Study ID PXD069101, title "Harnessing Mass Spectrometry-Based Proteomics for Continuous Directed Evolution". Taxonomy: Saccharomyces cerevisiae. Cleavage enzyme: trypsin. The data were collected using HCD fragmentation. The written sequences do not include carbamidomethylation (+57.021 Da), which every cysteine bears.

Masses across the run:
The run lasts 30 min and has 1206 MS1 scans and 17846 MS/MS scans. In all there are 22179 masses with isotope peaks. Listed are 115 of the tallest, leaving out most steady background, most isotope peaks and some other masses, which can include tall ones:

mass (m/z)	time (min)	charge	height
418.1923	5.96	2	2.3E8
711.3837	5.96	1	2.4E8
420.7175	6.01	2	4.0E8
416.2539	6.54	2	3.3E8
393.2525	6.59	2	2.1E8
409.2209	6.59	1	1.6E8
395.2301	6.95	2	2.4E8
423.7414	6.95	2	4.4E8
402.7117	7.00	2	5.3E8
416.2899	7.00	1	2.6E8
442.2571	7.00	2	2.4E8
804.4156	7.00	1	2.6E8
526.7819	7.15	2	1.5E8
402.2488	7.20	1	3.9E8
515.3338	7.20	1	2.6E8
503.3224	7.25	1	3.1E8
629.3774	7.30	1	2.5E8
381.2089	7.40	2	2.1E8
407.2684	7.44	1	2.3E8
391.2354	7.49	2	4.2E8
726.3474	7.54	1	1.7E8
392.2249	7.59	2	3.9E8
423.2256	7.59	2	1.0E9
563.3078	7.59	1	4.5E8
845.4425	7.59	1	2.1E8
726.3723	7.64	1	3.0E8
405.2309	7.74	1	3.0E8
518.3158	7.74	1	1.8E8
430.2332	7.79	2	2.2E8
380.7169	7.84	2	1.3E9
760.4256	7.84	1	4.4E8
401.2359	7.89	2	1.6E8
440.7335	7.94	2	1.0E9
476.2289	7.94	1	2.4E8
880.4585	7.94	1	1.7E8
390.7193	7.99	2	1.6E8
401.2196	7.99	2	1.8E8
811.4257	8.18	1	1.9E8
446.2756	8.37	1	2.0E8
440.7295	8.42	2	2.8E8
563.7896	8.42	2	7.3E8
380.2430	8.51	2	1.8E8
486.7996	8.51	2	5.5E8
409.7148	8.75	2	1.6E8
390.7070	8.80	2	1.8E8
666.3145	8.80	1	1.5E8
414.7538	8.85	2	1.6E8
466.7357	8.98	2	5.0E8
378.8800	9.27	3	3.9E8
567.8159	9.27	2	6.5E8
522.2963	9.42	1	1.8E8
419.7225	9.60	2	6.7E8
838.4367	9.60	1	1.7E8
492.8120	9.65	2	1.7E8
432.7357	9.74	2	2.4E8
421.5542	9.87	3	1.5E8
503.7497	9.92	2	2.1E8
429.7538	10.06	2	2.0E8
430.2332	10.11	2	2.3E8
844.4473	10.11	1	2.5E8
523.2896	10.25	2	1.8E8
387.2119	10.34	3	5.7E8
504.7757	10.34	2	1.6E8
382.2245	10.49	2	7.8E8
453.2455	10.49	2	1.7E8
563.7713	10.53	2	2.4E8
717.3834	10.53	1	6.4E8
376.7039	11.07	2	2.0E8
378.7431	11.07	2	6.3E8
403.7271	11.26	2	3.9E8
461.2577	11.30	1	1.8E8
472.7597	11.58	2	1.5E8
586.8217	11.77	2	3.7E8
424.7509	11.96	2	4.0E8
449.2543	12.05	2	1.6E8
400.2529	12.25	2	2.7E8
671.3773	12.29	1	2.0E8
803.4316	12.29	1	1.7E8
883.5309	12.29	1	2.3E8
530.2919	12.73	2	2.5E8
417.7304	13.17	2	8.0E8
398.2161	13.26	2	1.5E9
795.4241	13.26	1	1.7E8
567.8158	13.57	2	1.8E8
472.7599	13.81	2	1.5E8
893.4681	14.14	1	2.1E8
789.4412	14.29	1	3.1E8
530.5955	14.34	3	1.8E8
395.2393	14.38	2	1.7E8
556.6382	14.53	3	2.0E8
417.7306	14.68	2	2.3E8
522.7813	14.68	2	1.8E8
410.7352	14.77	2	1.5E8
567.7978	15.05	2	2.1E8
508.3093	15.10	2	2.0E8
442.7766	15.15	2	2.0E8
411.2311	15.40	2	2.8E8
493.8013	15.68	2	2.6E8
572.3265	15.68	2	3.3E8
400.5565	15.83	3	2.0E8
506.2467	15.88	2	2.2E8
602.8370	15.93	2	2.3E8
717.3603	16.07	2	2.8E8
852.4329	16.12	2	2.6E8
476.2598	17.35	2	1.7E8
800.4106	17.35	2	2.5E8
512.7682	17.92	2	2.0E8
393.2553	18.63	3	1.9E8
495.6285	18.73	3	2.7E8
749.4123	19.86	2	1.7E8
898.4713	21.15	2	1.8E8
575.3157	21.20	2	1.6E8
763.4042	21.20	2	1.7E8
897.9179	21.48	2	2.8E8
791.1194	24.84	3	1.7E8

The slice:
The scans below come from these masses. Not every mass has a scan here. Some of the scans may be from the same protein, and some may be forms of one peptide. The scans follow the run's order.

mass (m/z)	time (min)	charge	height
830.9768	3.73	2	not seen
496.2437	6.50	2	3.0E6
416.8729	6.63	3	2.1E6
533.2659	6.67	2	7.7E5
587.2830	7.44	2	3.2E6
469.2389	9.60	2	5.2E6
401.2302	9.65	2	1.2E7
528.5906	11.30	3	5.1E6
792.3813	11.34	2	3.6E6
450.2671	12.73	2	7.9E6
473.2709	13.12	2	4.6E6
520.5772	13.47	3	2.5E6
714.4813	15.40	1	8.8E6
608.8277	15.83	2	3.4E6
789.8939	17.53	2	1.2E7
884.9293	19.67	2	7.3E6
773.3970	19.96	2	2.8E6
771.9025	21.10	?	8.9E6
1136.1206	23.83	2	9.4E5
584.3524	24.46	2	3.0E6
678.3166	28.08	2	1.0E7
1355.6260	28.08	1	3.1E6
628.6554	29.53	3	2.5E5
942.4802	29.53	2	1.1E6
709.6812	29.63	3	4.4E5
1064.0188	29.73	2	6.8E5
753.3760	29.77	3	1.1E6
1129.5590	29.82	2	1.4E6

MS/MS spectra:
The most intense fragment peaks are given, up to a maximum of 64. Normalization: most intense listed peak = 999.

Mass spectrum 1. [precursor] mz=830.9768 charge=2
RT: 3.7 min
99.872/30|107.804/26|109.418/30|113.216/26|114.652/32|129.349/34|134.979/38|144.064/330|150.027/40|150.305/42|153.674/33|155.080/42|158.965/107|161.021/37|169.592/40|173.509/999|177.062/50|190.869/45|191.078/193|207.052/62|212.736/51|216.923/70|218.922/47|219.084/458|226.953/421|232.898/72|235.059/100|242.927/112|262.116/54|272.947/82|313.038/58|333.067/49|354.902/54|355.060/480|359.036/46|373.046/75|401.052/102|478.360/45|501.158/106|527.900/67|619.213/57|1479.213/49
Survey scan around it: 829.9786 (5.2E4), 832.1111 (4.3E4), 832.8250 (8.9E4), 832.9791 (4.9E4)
Fragment ions: nothing assigned
Rank 1: no peptide assigned

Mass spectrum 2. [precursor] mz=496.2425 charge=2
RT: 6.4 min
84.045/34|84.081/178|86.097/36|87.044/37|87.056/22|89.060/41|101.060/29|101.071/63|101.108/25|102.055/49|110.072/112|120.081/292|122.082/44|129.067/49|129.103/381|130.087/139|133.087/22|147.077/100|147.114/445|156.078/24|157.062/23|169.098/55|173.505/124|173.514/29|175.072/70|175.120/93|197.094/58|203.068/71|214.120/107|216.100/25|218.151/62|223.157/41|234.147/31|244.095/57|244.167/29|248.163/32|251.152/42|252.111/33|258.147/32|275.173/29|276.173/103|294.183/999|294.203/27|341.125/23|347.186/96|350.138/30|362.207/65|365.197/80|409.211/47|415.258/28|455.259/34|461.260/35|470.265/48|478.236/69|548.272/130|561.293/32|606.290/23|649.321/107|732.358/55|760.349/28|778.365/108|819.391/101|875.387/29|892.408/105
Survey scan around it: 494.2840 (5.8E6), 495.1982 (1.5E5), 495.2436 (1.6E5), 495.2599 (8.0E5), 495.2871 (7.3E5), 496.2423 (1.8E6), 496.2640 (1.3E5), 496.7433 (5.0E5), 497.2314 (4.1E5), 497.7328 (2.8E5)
Fragment ions:
147.114 y1 +K
275.173 y2 +Q
362.207 y3 +S
548.272 y5 +GE
649.321 y6 +T
778.365 y7 +E
892.408 y8 +N
214.120 b2 +VN
129.103 y1-H2O
130.087 y1-NH3
258.147 y2-NH3
760.349 y7-H2O
875.387 y8-NH3
197.094 b2-NH3
84.045 imm E-H2O
84.081 imm K-NH3
87.056 imm N
101.071 imm Q
101.108 imm K
102.055 imm E
Rank 1: VNETGESQK
Confidence: secure, 99%
Next best: nothing close
Protein: rRNA-processing protein CGR1 (CGR1, P53188)

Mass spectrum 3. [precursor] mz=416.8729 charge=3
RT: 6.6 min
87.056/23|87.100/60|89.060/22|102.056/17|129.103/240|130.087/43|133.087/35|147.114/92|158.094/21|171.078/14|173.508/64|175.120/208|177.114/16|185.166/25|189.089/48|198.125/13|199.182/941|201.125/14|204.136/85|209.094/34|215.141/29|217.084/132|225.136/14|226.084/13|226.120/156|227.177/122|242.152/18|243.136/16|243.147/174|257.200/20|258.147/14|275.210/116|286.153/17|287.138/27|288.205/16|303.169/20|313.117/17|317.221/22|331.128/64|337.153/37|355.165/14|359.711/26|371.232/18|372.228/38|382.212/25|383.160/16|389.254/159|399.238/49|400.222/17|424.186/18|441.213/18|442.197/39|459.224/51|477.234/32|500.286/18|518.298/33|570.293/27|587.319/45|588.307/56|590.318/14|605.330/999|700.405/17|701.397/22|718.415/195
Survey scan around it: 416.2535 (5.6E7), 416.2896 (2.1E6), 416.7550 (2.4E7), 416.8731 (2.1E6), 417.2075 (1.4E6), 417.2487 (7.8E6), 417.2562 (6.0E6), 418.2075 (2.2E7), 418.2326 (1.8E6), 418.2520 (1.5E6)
Fragment ions:
147.114 y1 +K
275.210 y2 +K
371.232 b3 +KLE
129.103 y1-H2O
130.087 y1-NH3
257.200 y2-H2O
258.147 y4-H2O^2+
177.114 b3-H2O^2+
102.056 imm E
Rank 1: KLEDDDEEKK
Confidence: probable, 90%
Next best: nothing close
Protein: Nucleolar protein 56 (NOP56, Q12460)

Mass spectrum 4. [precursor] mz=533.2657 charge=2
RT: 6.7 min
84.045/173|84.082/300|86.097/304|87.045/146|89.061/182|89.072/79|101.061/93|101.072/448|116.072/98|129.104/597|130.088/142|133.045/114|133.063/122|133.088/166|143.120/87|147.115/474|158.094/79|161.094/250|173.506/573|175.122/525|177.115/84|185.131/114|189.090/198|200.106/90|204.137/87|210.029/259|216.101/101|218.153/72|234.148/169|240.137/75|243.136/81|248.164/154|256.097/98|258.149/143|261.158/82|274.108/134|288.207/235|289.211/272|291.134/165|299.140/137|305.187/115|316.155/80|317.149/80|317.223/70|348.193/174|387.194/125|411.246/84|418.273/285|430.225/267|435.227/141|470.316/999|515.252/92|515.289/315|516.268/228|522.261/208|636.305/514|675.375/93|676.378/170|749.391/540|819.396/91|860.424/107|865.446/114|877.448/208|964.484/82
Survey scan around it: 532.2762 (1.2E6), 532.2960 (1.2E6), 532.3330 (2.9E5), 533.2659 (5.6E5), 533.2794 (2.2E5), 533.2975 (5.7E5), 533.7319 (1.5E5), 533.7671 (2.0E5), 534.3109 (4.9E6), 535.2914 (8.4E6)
Fragment ions:
147.115 y1 +K
261.158 y2 +N
348.193 y3 +S
435.227 y4 +S
522.261 y5 +S
636.305 y6 +N
749.391 y7 +L
877.448 y8 +Q
964.484 y9 +S
189.090 b2 +TS
317.149 b3 +Q
129.104 y1-H2O
130.088 y1-NH3
860.424 y8-NH3
430.225 y8-H2O^2+
299.140 b3-H2O
161.094 a2
84.045 imm Q-NH3
84.082 imm K-NH3
86.097 imm L/I
101.072 imm Q
Rank 1: TSQLNSSSNK
Confidence: secure, 99%
Next best: nothing close
Protein: Vacuolar v-SNARE NYV1 (NYV1, Q12255)

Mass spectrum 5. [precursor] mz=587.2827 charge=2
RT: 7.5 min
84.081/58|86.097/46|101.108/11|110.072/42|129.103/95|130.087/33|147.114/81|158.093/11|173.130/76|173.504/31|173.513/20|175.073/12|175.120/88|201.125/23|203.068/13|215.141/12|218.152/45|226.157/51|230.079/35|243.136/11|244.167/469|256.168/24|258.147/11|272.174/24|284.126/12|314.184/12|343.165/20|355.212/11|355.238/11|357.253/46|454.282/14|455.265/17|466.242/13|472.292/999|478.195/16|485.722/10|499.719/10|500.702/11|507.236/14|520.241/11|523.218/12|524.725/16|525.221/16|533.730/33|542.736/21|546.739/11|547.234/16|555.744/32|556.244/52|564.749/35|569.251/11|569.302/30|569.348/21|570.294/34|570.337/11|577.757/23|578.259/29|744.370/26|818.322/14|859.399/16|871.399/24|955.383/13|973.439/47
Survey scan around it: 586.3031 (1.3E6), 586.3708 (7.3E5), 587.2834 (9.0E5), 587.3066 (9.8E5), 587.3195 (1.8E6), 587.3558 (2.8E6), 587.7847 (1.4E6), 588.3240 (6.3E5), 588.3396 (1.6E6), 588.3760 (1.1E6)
Fragment ions:
175.120 y1 +R
272.174 y2 +P
744.370 y6
859.399 y7 +D
973.439 y8 +N
201.125 b2 +SI
158.093 y1-NH3
173.130 a2
86.097 imm L/I
Rank 1: SINDSEQQPR
Confidence: favoured, 70%
Next best: nothing close
Protein: Single-stranded nucleic acid-binding protein (SBP1, P10080), if the peptide is right

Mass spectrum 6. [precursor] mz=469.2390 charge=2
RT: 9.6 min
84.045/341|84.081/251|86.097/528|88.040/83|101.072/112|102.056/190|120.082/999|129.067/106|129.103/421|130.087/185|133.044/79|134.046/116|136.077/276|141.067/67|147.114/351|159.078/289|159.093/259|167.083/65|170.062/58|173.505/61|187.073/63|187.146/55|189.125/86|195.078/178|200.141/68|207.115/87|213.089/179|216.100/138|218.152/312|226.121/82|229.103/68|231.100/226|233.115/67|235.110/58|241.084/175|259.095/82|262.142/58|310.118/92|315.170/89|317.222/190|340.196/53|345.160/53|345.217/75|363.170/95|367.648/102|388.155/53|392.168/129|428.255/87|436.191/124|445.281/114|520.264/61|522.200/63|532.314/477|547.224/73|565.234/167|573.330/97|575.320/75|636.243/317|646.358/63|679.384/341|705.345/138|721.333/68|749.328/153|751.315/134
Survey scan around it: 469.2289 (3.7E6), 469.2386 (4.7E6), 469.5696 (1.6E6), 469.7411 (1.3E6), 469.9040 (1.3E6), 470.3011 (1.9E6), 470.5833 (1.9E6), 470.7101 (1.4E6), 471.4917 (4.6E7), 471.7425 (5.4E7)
Fragment ions:
147.114 y1 +K
218.152 y2 +A
317.222 y3 +V
445.281 y4 +Q
532.314 y5 +S
679.384 y6 +F
340.196 y6^2+
259.095 b2 +EE
129.103 y1-H2O
130.087 y1-NH3
200.141 y2-H2O
428.255 y4-NH3
241.084 b2-H2O
388.155 b3-H2O
102.056 a1
231.100 a2
315.170 SQV internal
345.160 FSQ-H2O internal
363.170 FSQ internal
84.045 imm E-H2O
84.081 imm K-NH3
101.072 imm Q
120.082 imm F
Rank 1: EEFSQVAK
Confidence: secure, 99%
Next best: nothing close
Protein: Serine hydroxymethyltransferase, mitochondrial (SHM1, P37292)

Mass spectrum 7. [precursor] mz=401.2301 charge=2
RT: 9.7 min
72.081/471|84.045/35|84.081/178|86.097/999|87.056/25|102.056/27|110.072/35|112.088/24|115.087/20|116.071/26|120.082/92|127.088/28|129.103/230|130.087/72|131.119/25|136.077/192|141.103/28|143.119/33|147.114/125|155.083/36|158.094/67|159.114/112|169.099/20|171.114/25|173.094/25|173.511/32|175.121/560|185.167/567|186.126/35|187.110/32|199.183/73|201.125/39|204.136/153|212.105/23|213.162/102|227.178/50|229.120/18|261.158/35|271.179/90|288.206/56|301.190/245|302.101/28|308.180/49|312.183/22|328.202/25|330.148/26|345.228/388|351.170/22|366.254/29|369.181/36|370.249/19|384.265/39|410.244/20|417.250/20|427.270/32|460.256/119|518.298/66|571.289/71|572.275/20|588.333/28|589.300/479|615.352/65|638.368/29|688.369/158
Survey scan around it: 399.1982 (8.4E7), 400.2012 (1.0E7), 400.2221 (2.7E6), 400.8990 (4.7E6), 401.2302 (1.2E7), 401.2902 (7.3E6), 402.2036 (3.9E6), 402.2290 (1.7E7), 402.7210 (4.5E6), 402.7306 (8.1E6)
Fragment ions:
175.121 y1 +R
288.206 y2 +I
345.228 y3 +G
460.256 y4 +D
589.300 y5 +E
688.369 y6 +V
213.162 b2 +LV
158.094 y1-NH3
271.179 y2-NH3
328.202 y3-NH3
571.289 y5-H2O
572.275 y5-NH3
185.167 a2
143.119 GI-CO internal
171.114 GI internal
201.125 VE-CO internal
229.120 VE internal
302.101 EDG internal
72.081 imm V
84.045 imm E-H2O
86.097 imm L/I
102.056 imm E
112.088 imm R-NH3
Rank 1: LVEDGIR
Confidence: secure, 99%
Next best: nothing close
Protein: Citrate/oxoglutarate carrier protein (YHM2, Q04013)

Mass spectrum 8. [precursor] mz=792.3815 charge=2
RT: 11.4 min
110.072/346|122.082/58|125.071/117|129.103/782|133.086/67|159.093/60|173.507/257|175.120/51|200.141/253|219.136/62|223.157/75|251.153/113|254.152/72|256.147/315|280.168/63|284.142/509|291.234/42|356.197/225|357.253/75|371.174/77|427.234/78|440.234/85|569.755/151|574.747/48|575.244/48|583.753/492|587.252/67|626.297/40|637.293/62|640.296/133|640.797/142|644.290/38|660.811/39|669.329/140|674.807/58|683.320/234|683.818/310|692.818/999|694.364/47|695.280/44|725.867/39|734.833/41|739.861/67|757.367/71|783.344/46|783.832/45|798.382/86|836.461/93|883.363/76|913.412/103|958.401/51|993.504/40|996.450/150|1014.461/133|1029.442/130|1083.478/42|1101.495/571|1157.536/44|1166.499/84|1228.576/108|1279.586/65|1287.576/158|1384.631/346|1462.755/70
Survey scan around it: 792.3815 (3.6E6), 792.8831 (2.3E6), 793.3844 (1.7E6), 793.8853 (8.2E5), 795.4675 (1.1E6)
Fragment ions:
219.136 y2 +IS
356.197 y3 +H
427.234 y4 +A
798.382 y7 +ENQ
913.412 y8 +D
1014.461 y9 +T
1101.495 y10 +S
1287.576 y11 +W
644.290 y11^2+
1384.631 y12 +P
692.818 y12^2+
200.141 b2 +AK
1157.536 b10
1228.576 b11 +A
683.320 b12^2+ +H
739.861 b13^2+ +I
996.450 y9-H2O
1083.478 y10-H2O
683.818 y12-H2O^2+
280.168 b3-NH3
674.807 b12-NH3^2+
223.157 HI-CO internal
251.153 HI internal
256.147 PW-CO internal
284.142 PW internal
371.174 PWS internal
587.252 PWSTD internal
110.072 imm H
159.093 imm W
Rank 1: AKPWSTDENQAHIS
Confidence: secure, 99%
Next best: nothing close
Protein: Argininosuccinate synthase (ARG1, P22768)

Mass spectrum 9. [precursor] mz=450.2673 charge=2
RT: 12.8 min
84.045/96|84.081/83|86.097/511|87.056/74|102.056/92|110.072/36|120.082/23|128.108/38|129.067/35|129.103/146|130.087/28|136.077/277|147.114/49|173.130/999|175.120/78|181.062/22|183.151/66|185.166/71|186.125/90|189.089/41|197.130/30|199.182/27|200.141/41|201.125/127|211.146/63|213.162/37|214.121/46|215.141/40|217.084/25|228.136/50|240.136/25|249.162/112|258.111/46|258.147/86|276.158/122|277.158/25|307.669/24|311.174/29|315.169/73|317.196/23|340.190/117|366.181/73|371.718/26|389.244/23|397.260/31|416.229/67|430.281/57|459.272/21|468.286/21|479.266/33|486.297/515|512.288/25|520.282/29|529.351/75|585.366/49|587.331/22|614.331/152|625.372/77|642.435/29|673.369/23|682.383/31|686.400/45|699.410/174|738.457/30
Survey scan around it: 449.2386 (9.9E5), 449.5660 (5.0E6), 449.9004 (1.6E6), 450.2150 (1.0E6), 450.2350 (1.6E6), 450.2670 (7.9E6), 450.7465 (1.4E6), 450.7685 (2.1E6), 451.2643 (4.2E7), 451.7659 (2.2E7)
Fragment ions:
147.114 y1 +K
276.158 y2 +E
389.244 y3 +I
486.297 y4 +P
585.366 y5 +V
699.410 y6 +N
201.125 b2 +SI
315.169 b3 +N
129.103 y1-H2O
130.087 y1-NH3
258.147 y2-H2O
468.286 y4-H2O
682.383 y6-NH3
173.130 a2
183.151 PI-CO internal
186.125 NV-CO internal
197.130 VP internal
200.141 IN-CO internal
211.146 PI internal
214.121 NV internal
228.136 IN internal
311.174 NVP internal
340.190 PIE internal
84.045 imm E-H2O
84.081 imm K-NH3
86.097 imm L/I
87.056 imm N
102.056 imm E
Rank 1: SINVPIEK
Confidence: secure, 99%
Next best: nothing close
Protein: Tyrosine--tRNA ligase, cytoplasmic (TYS1, P36421)

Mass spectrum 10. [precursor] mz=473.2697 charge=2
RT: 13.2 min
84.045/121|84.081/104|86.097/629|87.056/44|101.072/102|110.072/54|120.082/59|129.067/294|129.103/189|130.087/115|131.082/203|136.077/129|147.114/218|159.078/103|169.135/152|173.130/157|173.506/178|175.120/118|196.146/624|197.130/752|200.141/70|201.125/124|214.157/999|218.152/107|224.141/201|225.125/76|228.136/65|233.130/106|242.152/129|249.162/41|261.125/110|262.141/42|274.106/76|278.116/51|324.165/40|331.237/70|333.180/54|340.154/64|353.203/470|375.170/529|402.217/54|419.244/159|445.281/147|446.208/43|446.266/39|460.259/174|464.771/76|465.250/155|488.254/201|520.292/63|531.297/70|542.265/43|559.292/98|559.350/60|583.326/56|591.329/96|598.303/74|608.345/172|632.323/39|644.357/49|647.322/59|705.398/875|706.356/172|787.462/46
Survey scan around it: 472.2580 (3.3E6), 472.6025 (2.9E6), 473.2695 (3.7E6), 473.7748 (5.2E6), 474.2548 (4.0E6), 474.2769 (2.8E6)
Fragment ions:
147.114 y1 +K
262.141 y2 +D
333.180 y3 +A
446.266 y4 +L
559.350 y5 +I
787.462 y7 +DI
159.078 b2 +SA
274.106 b3 +D
129.103 y1-H2O
130.087 y1-NH3
131.082 a2
84.081 imm K-NH3
86.097 imm L/I
Rank 1: SADIILADK
Confidence: probable, 90%
Next best: nothing close
Protein: Uroporphyrinogen-III C-methyltransferase (MET1, P36150)
Probably co-isolated: QIPYNIAK, charge 2, m/z 473.78; its peaks: y2 218.152, b2 242.152, y3 331.237, y4 445.281, y5 608.345, y6 705.398

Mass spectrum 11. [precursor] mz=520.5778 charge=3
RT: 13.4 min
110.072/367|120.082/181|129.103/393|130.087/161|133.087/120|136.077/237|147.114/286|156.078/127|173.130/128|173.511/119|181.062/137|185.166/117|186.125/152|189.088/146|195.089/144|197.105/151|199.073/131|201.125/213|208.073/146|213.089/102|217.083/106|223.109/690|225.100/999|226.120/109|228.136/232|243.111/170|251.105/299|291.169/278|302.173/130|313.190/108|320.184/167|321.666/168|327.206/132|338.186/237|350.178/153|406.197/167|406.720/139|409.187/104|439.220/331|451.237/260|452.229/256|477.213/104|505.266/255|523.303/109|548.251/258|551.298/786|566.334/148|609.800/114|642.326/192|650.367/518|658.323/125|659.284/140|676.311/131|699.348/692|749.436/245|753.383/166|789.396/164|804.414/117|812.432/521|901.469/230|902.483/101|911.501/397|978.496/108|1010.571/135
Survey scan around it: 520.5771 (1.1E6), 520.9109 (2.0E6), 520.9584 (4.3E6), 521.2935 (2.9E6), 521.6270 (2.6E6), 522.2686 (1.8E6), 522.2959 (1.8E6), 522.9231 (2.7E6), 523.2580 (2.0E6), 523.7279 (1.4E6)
Fragment ions:
147.114 y1 +K
804.414 y6
901.469 y7 +P
451.237 y7^2+
609.800 y10^2+ +DTT
658.323 y11^2+ +P
439.220 y11^3+
129.103 y1-H2O
130.087 y1-NH3
217.083 a2
Rank 1: EDPDTTPPKDMWK
Confidence: probable, 85%
Next best: nothing close
Protein: Argininosuccinate synthase (ARG1, P22768)

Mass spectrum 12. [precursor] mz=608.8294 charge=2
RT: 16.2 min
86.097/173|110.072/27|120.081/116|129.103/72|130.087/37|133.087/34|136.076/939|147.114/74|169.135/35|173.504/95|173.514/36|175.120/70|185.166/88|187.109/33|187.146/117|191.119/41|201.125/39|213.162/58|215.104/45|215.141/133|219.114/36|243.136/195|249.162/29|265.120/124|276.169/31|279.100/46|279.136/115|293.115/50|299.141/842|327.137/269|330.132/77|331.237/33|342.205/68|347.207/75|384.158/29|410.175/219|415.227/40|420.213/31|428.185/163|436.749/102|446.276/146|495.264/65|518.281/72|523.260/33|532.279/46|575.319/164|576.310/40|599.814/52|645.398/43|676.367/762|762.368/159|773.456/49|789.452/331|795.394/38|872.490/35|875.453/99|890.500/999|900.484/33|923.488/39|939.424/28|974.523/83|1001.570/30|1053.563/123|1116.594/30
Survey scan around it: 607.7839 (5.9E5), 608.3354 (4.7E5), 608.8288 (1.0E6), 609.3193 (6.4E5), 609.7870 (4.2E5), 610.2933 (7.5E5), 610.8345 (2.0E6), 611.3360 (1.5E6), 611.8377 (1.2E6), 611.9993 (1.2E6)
Fragment ions:
147.114 y1 +K
420.213 y4 +TGD
762.368 y8
875.453 y9 +L
974.523 y10 +V
243.136 b2 +LE
342.205 b3 +V
129.103 y1-H2O
130.087 y1-NH3
215.141 a2
86.097 imm L/I
Rank 1: LEVLGEGVTGDK
Confidence: probable, 90%
Next best: nothing close
Protein: Thiol-specific monooxygenase (FMO1, P38866)

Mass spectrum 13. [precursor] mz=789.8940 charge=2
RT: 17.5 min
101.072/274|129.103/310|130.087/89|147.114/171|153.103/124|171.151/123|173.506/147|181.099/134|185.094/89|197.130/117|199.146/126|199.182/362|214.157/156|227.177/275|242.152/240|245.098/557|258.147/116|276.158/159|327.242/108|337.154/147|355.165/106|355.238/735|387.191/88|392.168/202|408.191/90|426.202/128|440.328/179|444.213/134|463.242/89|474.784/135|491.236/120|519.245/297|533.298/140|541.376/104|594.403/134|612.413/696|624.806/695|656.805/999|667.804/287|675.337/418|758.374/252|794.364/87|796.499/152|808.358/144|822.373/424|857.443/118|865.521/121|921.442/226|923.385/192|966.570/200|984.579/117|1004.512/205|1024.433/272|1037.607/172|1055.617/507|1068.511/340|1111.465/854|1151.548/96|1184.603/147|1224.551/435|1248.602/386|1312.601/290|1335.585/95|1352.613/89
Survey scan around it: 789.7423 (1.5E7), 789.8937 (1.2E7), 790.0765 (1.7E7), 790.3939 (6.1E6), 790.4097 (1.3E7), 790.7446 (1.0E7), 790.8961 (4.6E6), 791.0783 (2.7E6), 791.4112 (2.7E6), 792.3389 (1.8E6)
Fragment ions:
147.114 y1 +K
533.298 y5
808.358 y7 +CD
923.385 y8 +D
1024.433 y9 +T
1111.465 y10 +S
1224.551 y11 +I
1352.613 y12 +Q
227.177 b2 +LL
355.238 b3 +Q
129.103 y1-H2O
130.087 y1-NH3
1335.585 y12-NH3
667.804 y12-H2O^2+
199.182 a2
327.242 a3
387.191 SDAL internal
101.072 imm Q
Rank 1: LLQISTDCDSDALK
Confidence: secure, 99%
Next best: nothing close
Protein: Histidine biosynthesis trifunctional protein (HIS4, P00815)

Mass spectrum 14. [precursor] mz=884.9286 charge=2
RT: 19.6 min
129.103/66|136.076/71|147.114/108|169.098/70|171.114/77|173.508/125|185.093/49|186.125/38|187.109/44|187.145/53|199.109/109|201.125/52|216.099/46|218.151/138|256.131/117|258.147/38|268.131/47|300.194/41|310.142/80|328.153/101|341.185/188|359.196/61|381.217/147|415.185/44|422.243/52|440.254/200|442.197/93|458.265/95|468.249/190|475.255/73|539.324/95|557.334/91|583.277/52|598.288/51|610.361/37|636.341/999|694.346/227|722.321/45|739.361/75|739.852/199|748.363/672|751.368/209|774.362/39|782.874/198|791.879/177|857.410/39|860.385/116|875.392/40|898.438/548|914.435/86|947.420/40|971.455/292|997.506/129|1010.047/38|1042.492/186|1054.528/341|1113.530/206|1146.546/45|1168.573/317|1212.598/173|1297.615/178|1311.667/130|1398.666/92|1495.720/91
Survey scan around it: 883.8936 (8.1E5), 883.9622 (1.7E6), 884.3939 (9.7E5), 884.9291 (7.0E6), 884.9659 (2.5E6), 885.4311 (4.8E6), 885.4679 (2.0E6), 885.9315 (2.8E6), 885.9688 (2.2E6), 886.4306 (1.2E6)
Fragment ions:
147.114 y1 +K
218.151 y2 +A
381.217 y3 +Y
468.249 y4 +S
636.341 y6 +PA
751.368 y7 +D
898.438 y8 +F
997.506 y9 +V
1054.528 y10 +G
1168.573 y11 +N
1297.615 y12 +E
1398.666 y13 +T
1495.720 y14 +P
748.363 y14^2+
791.879 y15^2+ +S
187.109 b2 +VS
129.103 y1-H2O
201.125 y2-NH3
739.361 y14-H2O^2+
739.852 y14-NH3^2+
782.874 y15-H2O^2+
169.098 b2-H2O
256.131 b3-H2O
583.277 b6-H2O
171.114 PT-CO internal
185.093 SP internal
199.109 PT internal
310.142 PTE-H2O internal
328.153 PTE internal
415.185 SPTE internal
442.197 PTEN internal
598.288 PTENGV internal
136.076 imm Y
Rank 1: VSSPTENGVFDPASYAK
Confidence: secure, 99%
Next best: nothing close
Protein: Large ribosomal subunit protein eL22A (RPL22A, P05749)

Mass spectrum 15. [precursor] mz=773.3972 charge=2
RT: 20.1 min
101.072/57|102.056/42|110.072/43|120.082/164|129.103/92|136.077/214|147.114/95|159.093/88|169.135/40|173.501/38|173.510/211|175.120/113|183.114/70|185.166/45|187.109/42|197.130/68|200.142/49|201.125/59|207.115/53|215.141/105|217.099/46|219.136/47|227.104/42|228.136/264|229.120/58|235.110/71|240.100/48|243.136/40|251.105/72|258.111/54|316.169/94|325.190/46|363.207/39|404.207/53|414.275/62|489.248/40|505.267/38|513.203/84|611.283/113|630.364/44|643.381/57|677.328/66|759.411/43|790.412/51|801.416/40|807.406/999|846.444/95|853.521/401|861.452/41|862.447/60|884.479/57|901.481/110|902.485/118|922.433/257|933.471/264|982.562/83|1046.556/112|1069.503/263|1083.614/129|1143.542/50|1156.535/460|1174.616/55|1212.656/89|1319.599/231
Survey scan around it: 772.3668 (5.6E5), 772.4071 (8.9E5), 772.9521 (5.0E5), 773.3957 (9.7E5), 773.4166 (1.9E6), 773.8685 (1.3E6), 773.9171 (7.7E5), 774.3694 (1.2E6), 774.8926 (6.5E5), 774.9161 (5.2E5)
Fragment ions:
175.120 y1 +R
630.364 y6
759.411 y7 +E
846.444 y8 +S
933.471 y9 +S
1046.556 y10 +L
1174.616 y11 +Q
243.136 b2 +EL
102.056 a1
215.141 a2
101.072 imm Q
Rank 1: ELEQLSSEALEAAR
Confidence: probable, 90%
Next best: nothing close
Protein: Large ribosomal subunit protein uL16 (RPL10, P41805)

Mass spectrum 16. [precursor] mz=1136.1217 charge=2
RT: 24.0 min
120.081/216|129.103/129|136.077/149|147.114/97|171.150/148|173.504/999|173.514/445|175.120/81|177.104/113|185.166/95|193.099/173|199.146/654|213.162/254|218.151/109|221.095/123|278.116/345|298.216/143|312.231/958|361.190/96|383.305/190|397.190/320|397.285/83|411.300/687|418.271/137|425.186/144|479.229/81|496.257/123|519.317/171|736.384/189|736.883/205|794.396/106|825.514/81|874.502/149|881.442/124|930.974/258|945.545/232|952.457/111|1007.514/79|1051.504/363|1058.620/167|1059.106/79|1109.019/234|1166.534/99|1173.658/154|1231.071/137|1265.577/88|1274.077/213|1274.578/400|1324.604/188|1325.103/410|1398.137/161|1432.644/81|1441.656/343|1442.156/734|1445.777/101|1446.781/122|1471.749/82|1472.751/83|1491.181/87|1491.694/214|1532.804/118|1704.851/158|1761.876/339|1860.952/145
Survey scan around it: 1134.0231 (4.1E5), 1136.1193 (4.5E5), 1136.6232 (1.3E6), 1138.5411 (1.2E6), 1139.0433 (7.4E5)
Fragment ions:
147.114 y1 +K
218.151 y2 +A
418.271 y4 +TV
519.317 y5 +T
874.502 y8 +NQL
945.545 y9 +A
1058.620 y10 +I
1173.658 y11 +D
1445.777 y14 +SGQ
1532.804 y15 +S
1704.851 y17 +N[+0.9840]G
1761.876 y18 +G
881.442 y18^2+
1860.952 y19 +V
930.974 y19^2+
199.146 b2 +VV
312.231 b3 +I
411.300 b4 +V
129.103 y1-H2O
171.150 a2
383.305 a4
1446.781 y14 13C
Rank 1: VVIVVGN[+0.9840]GSSGQDIANQLTTVAK
Confidence: secure, 98%
Next best: nothing close
Protein: Thiol-specific monooxygenase (FMO1, P38866)

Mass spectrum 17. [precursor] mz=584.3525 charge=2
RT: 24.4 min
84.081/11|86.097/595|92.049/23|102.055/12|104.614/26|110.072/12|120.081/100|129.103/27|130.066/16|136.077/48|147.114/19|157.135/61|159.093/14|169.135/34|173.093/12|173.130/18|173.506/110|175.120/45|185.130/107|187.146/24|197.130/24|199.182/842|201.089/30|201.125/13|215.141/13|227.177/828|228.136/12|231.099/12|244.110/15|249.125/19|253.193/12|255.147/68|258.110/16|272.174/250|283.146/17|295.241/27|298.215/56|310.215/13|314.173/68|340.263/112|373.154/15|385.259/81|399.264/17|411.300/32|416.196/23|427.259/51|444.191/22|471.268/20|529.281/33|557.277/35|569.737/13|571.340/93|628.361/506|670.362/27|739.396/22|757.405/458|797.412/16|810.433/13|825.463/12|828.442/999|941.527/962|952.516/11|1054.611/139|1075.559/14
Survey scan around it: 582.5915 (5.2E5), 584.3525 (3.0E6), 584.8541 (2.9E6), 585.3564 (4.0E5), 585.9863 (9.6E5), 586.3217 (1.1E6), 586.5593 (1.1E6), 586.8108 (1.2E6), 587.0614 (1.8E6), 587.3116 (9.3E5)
Fragment ions:
175.120 y1 +R
272.174 y2 +P
385.259 y3 +I
571.340 y4 +W
628.361 y5 +G
757.405 y6 +E
828.442 y7 +A
941.527 y8 +I
471.268 y8^2+
1054.611 y9 +L
227.177 b2 +IL
340.263 b3 +I
411.300 b4 +A
255.147 y2-NH3
739.396 y6-H2O
810.433 y7-H2O
199.182 a2
157.135 IA-CO internal
173.093 AE-CO internal
185.130 IA internal
201.089 AE internal
244.110 GW internal
258.110 AEG internal
298.215 LIA internal
314.173 IAE internal
373.154 EGW internal
427.259 LIAE internal
444.191 AEGW internal
86.097 imm L/I
102.055 imm E
159.093 imm W
Rank 1: ILIAEGWIPR
Confidence: secure, 99%
Next best: nothing close
Protein: V-type proton ATPase subunit a, vacuolar isoform (VPH1, P32563)

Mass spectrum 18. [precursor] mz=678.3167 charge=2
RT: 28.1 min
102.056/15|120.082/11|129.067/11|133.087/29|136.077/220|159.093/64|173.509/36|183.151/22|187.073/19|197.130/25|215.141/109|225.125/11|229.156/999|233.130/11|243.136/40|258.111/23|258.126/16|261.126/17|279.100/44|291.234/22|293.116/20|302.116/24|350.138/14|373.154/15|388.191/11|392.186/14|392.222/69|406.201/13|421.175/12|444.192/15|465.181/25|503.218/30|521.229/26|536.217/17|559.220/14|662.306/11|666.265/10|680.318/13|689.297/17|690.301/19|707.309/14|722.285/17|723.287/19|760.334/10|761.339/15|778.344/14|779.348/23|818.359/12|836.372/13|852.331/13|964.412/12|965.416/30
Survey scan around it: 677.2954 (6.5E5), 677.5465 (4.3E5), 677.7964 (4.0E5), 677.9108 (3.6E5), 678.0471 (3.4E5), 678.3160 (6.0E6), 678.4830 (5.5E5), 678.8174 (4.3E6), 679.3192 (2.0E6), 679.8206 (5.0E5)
Fragment ions:
229.156 y2 +PL
392.222 y3 +Y
243.136 b2 +EI
406.201 b3 +Y
521.229 b4 +D
707.309 b5 +W
778.344 b6 +A
964.412 b8 +GE
225.125 b2-H2O
388.191 b3-H2O
503.218 b4-H2O
689.297 b5-H2O
760.334 b6-H2O
102.056 a1
215.141 a2
129.067 AG internal
187.073 GE internal
233.130 YP-CO internal
258.111 AGE internal
258.126 WA internal
261.126 YP internal
279.100 YD internal
293.116 EY internal
302.116 DW internal
350.138 GEY internal
373.154 DWA internal
392.186 IYD internal
421.175 AGEY internal
444.192 WAGE internal
465.181 YDW internal
536.217 YDWA internal
136.077 imm Y
159.093 imm W
Rank 1: EIYDWAGEYPL
Confidence: secure, 99%
Next best: nothing close
Protein: Serine hydroxymethyltransferase, cytosolic (SHM2, P37291)

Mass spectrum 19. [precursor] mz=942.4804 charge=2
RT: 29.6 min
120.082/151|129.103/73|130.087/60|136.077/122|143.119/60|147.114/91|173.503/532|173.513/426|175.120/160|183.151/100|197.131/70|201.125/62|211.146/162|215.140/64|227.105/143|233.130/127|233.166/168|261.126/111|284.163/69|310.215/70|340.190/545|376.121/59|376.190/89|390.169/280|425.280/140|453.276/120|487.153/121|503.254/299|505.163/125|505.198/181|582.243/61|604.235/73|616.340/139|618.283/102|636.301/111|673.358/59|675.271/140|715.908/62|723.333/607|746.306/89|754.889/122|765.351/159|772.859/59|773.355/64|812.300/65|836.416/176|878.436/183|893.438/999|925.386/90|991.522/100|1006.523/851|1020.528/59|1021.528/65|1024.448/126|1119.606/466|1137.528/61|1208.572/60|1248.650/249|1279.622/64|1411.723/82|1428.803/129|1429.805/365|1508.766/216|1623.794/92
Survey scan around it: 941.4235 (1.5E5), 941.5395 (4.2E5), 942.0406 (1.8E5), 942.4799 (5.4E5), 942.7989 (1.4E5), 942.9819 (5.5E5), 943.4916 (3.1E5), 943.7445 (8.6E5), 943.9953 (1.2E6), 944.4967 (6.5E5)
Fragment ions:
175.120 y1 +R
723.333 y7
836.416 y8 +I
893.438 y9 +G
1006.523 y10 +L
1119.606 y11 +I
1411.723 y13 +YE
1508.766 y14 +P
754.889 y14^2+
1623.794 y15 +D
376.190 b3 +LFD
636.301 b5 +PY
765.351 b6 +E
878.436 b7 +I
991.522 b8 +L
1248.650 b11 +GIS
618.283 y6-H2O
233.166 a2
201.125 IS internal
233.130 PY-CO internal
261.126 PY internal
390.169 PYE internal
503.254 PYEI internal
505.198 DPYE internal
616.340 PYEIL internal
673.358 PYEILG internal
120.082 imm F
136.077 imm Y
Rank 1: LFDPYEILGISTSASDR
Confidence: secure, 99%
Next best: nothing close
Protein: Protein translocation protein SEC63 (SEC63, P14906)

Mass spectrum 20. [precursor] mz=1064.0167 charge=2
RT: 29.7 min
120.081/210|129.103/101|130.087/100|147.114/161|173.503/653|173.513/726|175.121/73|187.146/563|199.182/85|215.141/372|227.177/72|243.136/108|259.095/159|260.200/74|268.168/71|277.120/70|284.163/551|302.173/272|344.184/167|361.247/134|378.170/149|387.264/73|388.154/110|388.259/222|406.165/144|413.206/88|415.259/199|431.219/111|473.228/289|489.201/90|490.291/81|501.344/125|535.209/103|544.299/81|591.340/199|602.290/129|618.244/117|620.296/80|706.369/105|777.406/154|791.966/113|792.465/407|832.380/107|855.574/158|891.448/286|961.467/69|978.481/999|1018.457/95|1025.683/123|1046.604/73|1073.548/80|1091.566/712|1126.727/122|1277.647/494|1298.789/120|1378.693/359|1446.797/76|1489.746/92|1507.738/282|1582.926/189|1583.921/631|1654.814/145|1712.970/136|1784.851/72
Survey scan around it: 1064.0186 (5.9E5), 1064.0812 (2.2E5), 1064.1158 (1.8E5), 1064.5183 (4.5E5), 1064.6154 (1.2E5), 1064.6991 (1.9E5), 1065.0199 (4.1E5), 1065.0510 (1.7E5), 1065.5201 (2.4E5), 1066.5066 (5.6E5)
Fragment ions:
147.114 y1 +K
260.200 y2 +L
361.247 y3 +T
490.291 y4 +E
591.340 y5 +T
706.369 y6 +D
777.406 y7 +A
891.448 y8 +N
978.481 y9 +S
1091.566 y10 +L
1277.647 y11 +W
1378.693 y12 +T
1507.738 y13 +E
1654.814 y14 +F
215.141 b2 +TI
344.184 b3 +E
473.228 b4 +E
620.296 b5 +F
129.103 y1-H2O
130.087 y1-NH3
1073.548 y10-H2O
602.290 b5-H2O
832.380 b7-H2O
1018.457 b8-H2O
187.146 a2
243.136 IE internal
259.095 EE internal
277.120 EF internal
378.170 FET internal
388.154 EEF-H2O internal
406.165 EEF internal
535.209 EEFE internal
120.081 imm F
Rank 1: TIEEFETWLSNADTETLK
Confidence: secure, 99%
Next best: nothing close
Protein: Cysteine--tRNA ligase (YNL247W, P53852)

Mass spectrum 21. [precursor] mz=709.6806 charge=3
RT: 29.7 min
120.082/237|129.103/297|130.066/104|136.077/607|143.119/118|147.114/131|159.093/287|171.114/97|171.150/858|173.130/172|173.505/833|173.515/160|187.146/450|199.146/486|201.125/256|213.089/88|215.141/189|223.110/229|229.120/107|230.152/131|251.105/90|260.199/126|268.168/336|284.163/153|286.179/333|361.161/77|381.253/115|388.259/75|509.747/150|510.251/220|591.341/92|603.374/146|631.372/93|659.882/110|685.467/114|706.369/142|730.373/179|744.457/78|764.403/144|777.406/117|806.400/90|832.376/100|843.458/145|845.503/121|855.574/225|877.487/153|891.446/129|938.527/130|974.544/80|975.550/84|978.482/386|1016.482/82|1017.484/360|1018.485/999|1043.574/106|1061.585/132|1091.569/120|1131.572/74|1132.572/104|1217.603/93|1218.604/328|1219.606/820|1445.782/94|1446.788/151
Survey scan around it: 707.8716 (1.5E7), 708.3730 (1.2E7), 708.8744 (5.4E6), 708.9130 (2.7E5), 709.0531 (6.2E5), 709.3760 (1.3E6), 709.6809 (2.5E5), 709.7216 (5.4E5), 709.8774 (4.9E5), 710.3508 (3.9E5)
Same neutral mass as scan 20, in a different charge state and at about the same time. Recurring here: that scan's y1, y2, y5, y6, y7, y8, y9 and y10.
Fragment ions:
147.114 y1 +K
260.199 y2 +L
591.341 y5 +TET
706.369 y6 +D
777.406 y7 +A
891.446 y8 +N
978.482 y9 +S
1091.569 y10 +L
215.141 b2 +TI
129.103 y1-H2O
832.376 b7-H2O
187.146 a2
120.082 imm F
159.093 imm W
Rank 1: TIEEFETWLSNADTETLK
Confidence: secure, 99%
Next best: nothing close
Protein: Cysteine--tRNA ligase (YNL247W, P53852)

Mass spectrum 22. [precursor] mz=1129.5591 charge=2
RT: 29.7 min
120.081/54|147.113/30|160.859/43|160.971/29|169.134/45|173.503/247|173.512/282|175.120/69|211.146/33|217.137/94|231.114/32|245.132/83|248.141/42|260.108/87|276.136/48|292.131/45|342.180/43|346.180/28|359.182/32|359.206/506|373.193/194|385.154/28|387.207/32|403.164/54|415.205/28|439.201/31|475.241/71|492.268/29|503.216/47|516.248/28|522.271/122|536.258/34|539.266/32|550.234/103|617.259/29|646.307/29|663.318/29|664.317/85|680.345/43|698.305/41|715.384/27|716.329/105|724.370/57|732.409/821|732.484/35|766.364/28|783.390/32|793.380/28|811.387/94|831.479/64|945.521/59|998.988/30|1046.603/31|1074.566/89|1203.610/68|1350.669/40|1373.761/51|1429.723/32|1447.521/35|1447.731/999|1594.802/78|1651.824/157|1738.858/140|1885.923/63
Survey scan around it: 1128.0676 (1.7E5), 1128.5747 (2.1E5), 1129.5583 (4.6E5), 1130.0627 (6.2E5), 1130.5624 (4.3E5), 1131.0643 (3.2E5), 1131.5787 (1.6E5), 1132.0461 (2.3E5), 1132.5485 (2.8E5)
Fragment ions:
175.120 y1 +R
359.206 y3 +PS
522.271 y4 +Y
732.409 y6 +PL
831.479 y7 +V
945.521 y8 +N
1074.566 y9 +E
1203.610 y10 +E
1350.669 y11 +F
1447.731 y12 +P
724.370 y12^2+
1594.802 y13 +F
1651.824 y14 +G
1738.858 y15 +S
1885.923 y16 +F
245.132 b2 +LM
373.193 b3 +Q
664.317 b6 +FSG
811.387 b7 +F
342.180 y3-NH3
715.384 y6-NH3
1429.723 y12-H2O
998.988 y17-NH3^2+
646.307 b6-H2O
793.380 b7-H2O
217.137 a2
783.390 a7
211.146 PL internal
248.141 QF-CO internal
260.108 MQ internal
276.136 QF internal
292.131 FSG internal
439.201 FSGF internal
503.216 PFEE internal
617.259 PFEEN internal
716.329 PFEENV internal
120.081 imm F
Rank 1: LMQFSGFPFEENVPLYPSR
Confidence: secure, 99%
Next best: nothing close
Protein: Thiol-specific monooxygenase (FMO1, P38866)

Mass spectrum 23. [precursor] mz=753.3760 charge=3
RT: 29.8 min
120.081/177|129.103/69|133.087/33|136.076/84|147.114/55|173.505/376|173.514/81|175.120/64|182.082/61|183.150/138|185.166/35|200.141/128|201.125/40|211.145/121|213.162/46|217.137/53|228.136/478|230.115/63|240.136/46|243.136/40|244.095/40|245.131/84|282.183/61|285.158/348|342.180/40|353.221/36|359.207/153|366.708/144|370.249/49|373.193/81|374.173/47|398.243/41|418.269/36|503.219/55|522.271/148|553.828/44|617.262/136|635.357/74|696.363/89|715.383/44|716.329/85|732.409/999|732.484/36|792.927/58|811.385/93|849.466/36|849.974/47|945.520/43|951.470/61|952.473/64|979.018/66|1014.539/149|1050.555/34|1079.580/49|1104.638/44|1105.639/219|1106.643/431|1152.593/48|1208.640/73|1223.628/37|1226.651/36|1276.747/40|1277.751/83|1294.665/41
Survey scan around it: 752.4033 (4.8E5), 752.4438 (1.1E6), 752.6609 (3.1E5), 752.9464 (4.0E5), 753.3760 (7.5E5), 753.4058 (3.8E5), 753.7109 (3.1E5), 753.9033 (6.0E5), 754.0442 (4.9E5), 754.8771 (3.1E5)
Same neutral mass as scan 22, at another charge and at about the same time. Shared peaks include scan 22's b2, b3, b7, y1, y3, y4, y6 and y8.
Fragment ions:
175.120 y1 +R
359.207 y3 +PS
522.271 y4 +Y
635.357 y5 +L
732.409 y6 +P
366.708 y6^2+
945.520 y8 +NV
245.131 b2 +LM
373.193 b3 +Q
811.385 b7
342.180 y3-NH3
715.383 y6-NH3
217.137 a2
374.173 PFE internal
503.219 PFEE internal
617.262 PFEEN internal
716.329 PFEENV internal
120.081 imm F
136.076 imm Y
Rank 1: LMQFSGFPFEENVPLYPSR
Confidence: secure, 99%
Next best: nothing close
Protein: Thiol-specific monooxygenase (FMO1, P38866)

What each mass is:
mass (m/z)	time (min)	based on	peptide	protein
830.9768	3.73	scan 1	not assigned	-
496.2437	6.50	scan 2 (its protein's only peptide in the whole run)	VNETGESQK	CGR1 (rests on one peptide)
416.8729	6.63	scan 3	KLEDDDEEKK	NOP56
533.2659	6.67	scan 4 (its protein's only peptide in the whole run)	TSQLNSSSNK	NYV1 (rests on one peptide)
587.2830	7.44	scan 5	SINDSEQQPR (uncertain)	SBP1, if the peptide is right
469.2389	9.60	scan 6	EEFSQVAK	SHM1
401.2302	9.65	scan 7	LVEDGIR	YHM2
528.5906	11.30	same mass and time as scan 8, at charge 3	AKPWSTDENQAHIS	ARG1
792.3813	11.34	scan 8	AKPWSTDENQAHIS	ARG1
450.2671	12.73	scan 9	SINVPIEK	TYS1
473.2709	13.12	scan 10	SADIILADK	MET1
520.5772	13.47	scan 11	EDPDTTPPKDMWK	ARG1
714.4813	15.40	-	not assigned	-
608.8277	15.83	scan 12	LEVLGEGVTGDK	FMO1
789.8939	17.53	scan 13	LLQISTDCDSDALK	HIS4
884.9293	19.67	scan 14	VSSPTENGVFDPASYAK	RPL22A
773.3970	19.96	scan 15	ELEQLSSEALEAAR	RPL10
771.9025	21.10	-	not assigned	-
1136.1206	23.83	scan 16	VVIVVGN[+0.9840]GSSGQDIANQLTTVAK	FMO1
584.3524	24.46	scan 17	ILIAEGWIPR	VPH1
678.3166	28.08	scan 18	EIYDWAGEYPL	SHM2
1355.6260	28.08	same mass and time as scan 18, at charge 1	EIYDWAGEYPL	SHM2
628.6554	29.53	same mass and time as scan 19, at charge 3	LFDPYEILGISTSASDR	SEC63
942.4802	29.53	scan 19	LFDPYEILGISTSASDR	SEC63
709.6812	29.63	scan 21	TIEEFETWLSNADTETLK	YNL247W
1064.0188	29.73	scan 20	TIEEFETWLSNADTETLK	YNL247W
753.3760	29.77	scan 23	LMQFSGFPFEENVPLYPSR	FMO1
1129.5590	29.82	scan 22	LMQFSGFPFEENVPLYPSR	FMO1

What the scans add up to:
- Scans 8 and 11: 2 peptides of Argininosuccinate synthase (ARG1, P22768). These scans cover residues 175-188 and 195-207 of its 420 residues.
- Scans 12, 16, 22 and 23: 3 peptides of Thiol-specific monooxygenase (FMO1, P38866). These scans cover residues 71-89, 190-212 and 280-291 of its 432 residues.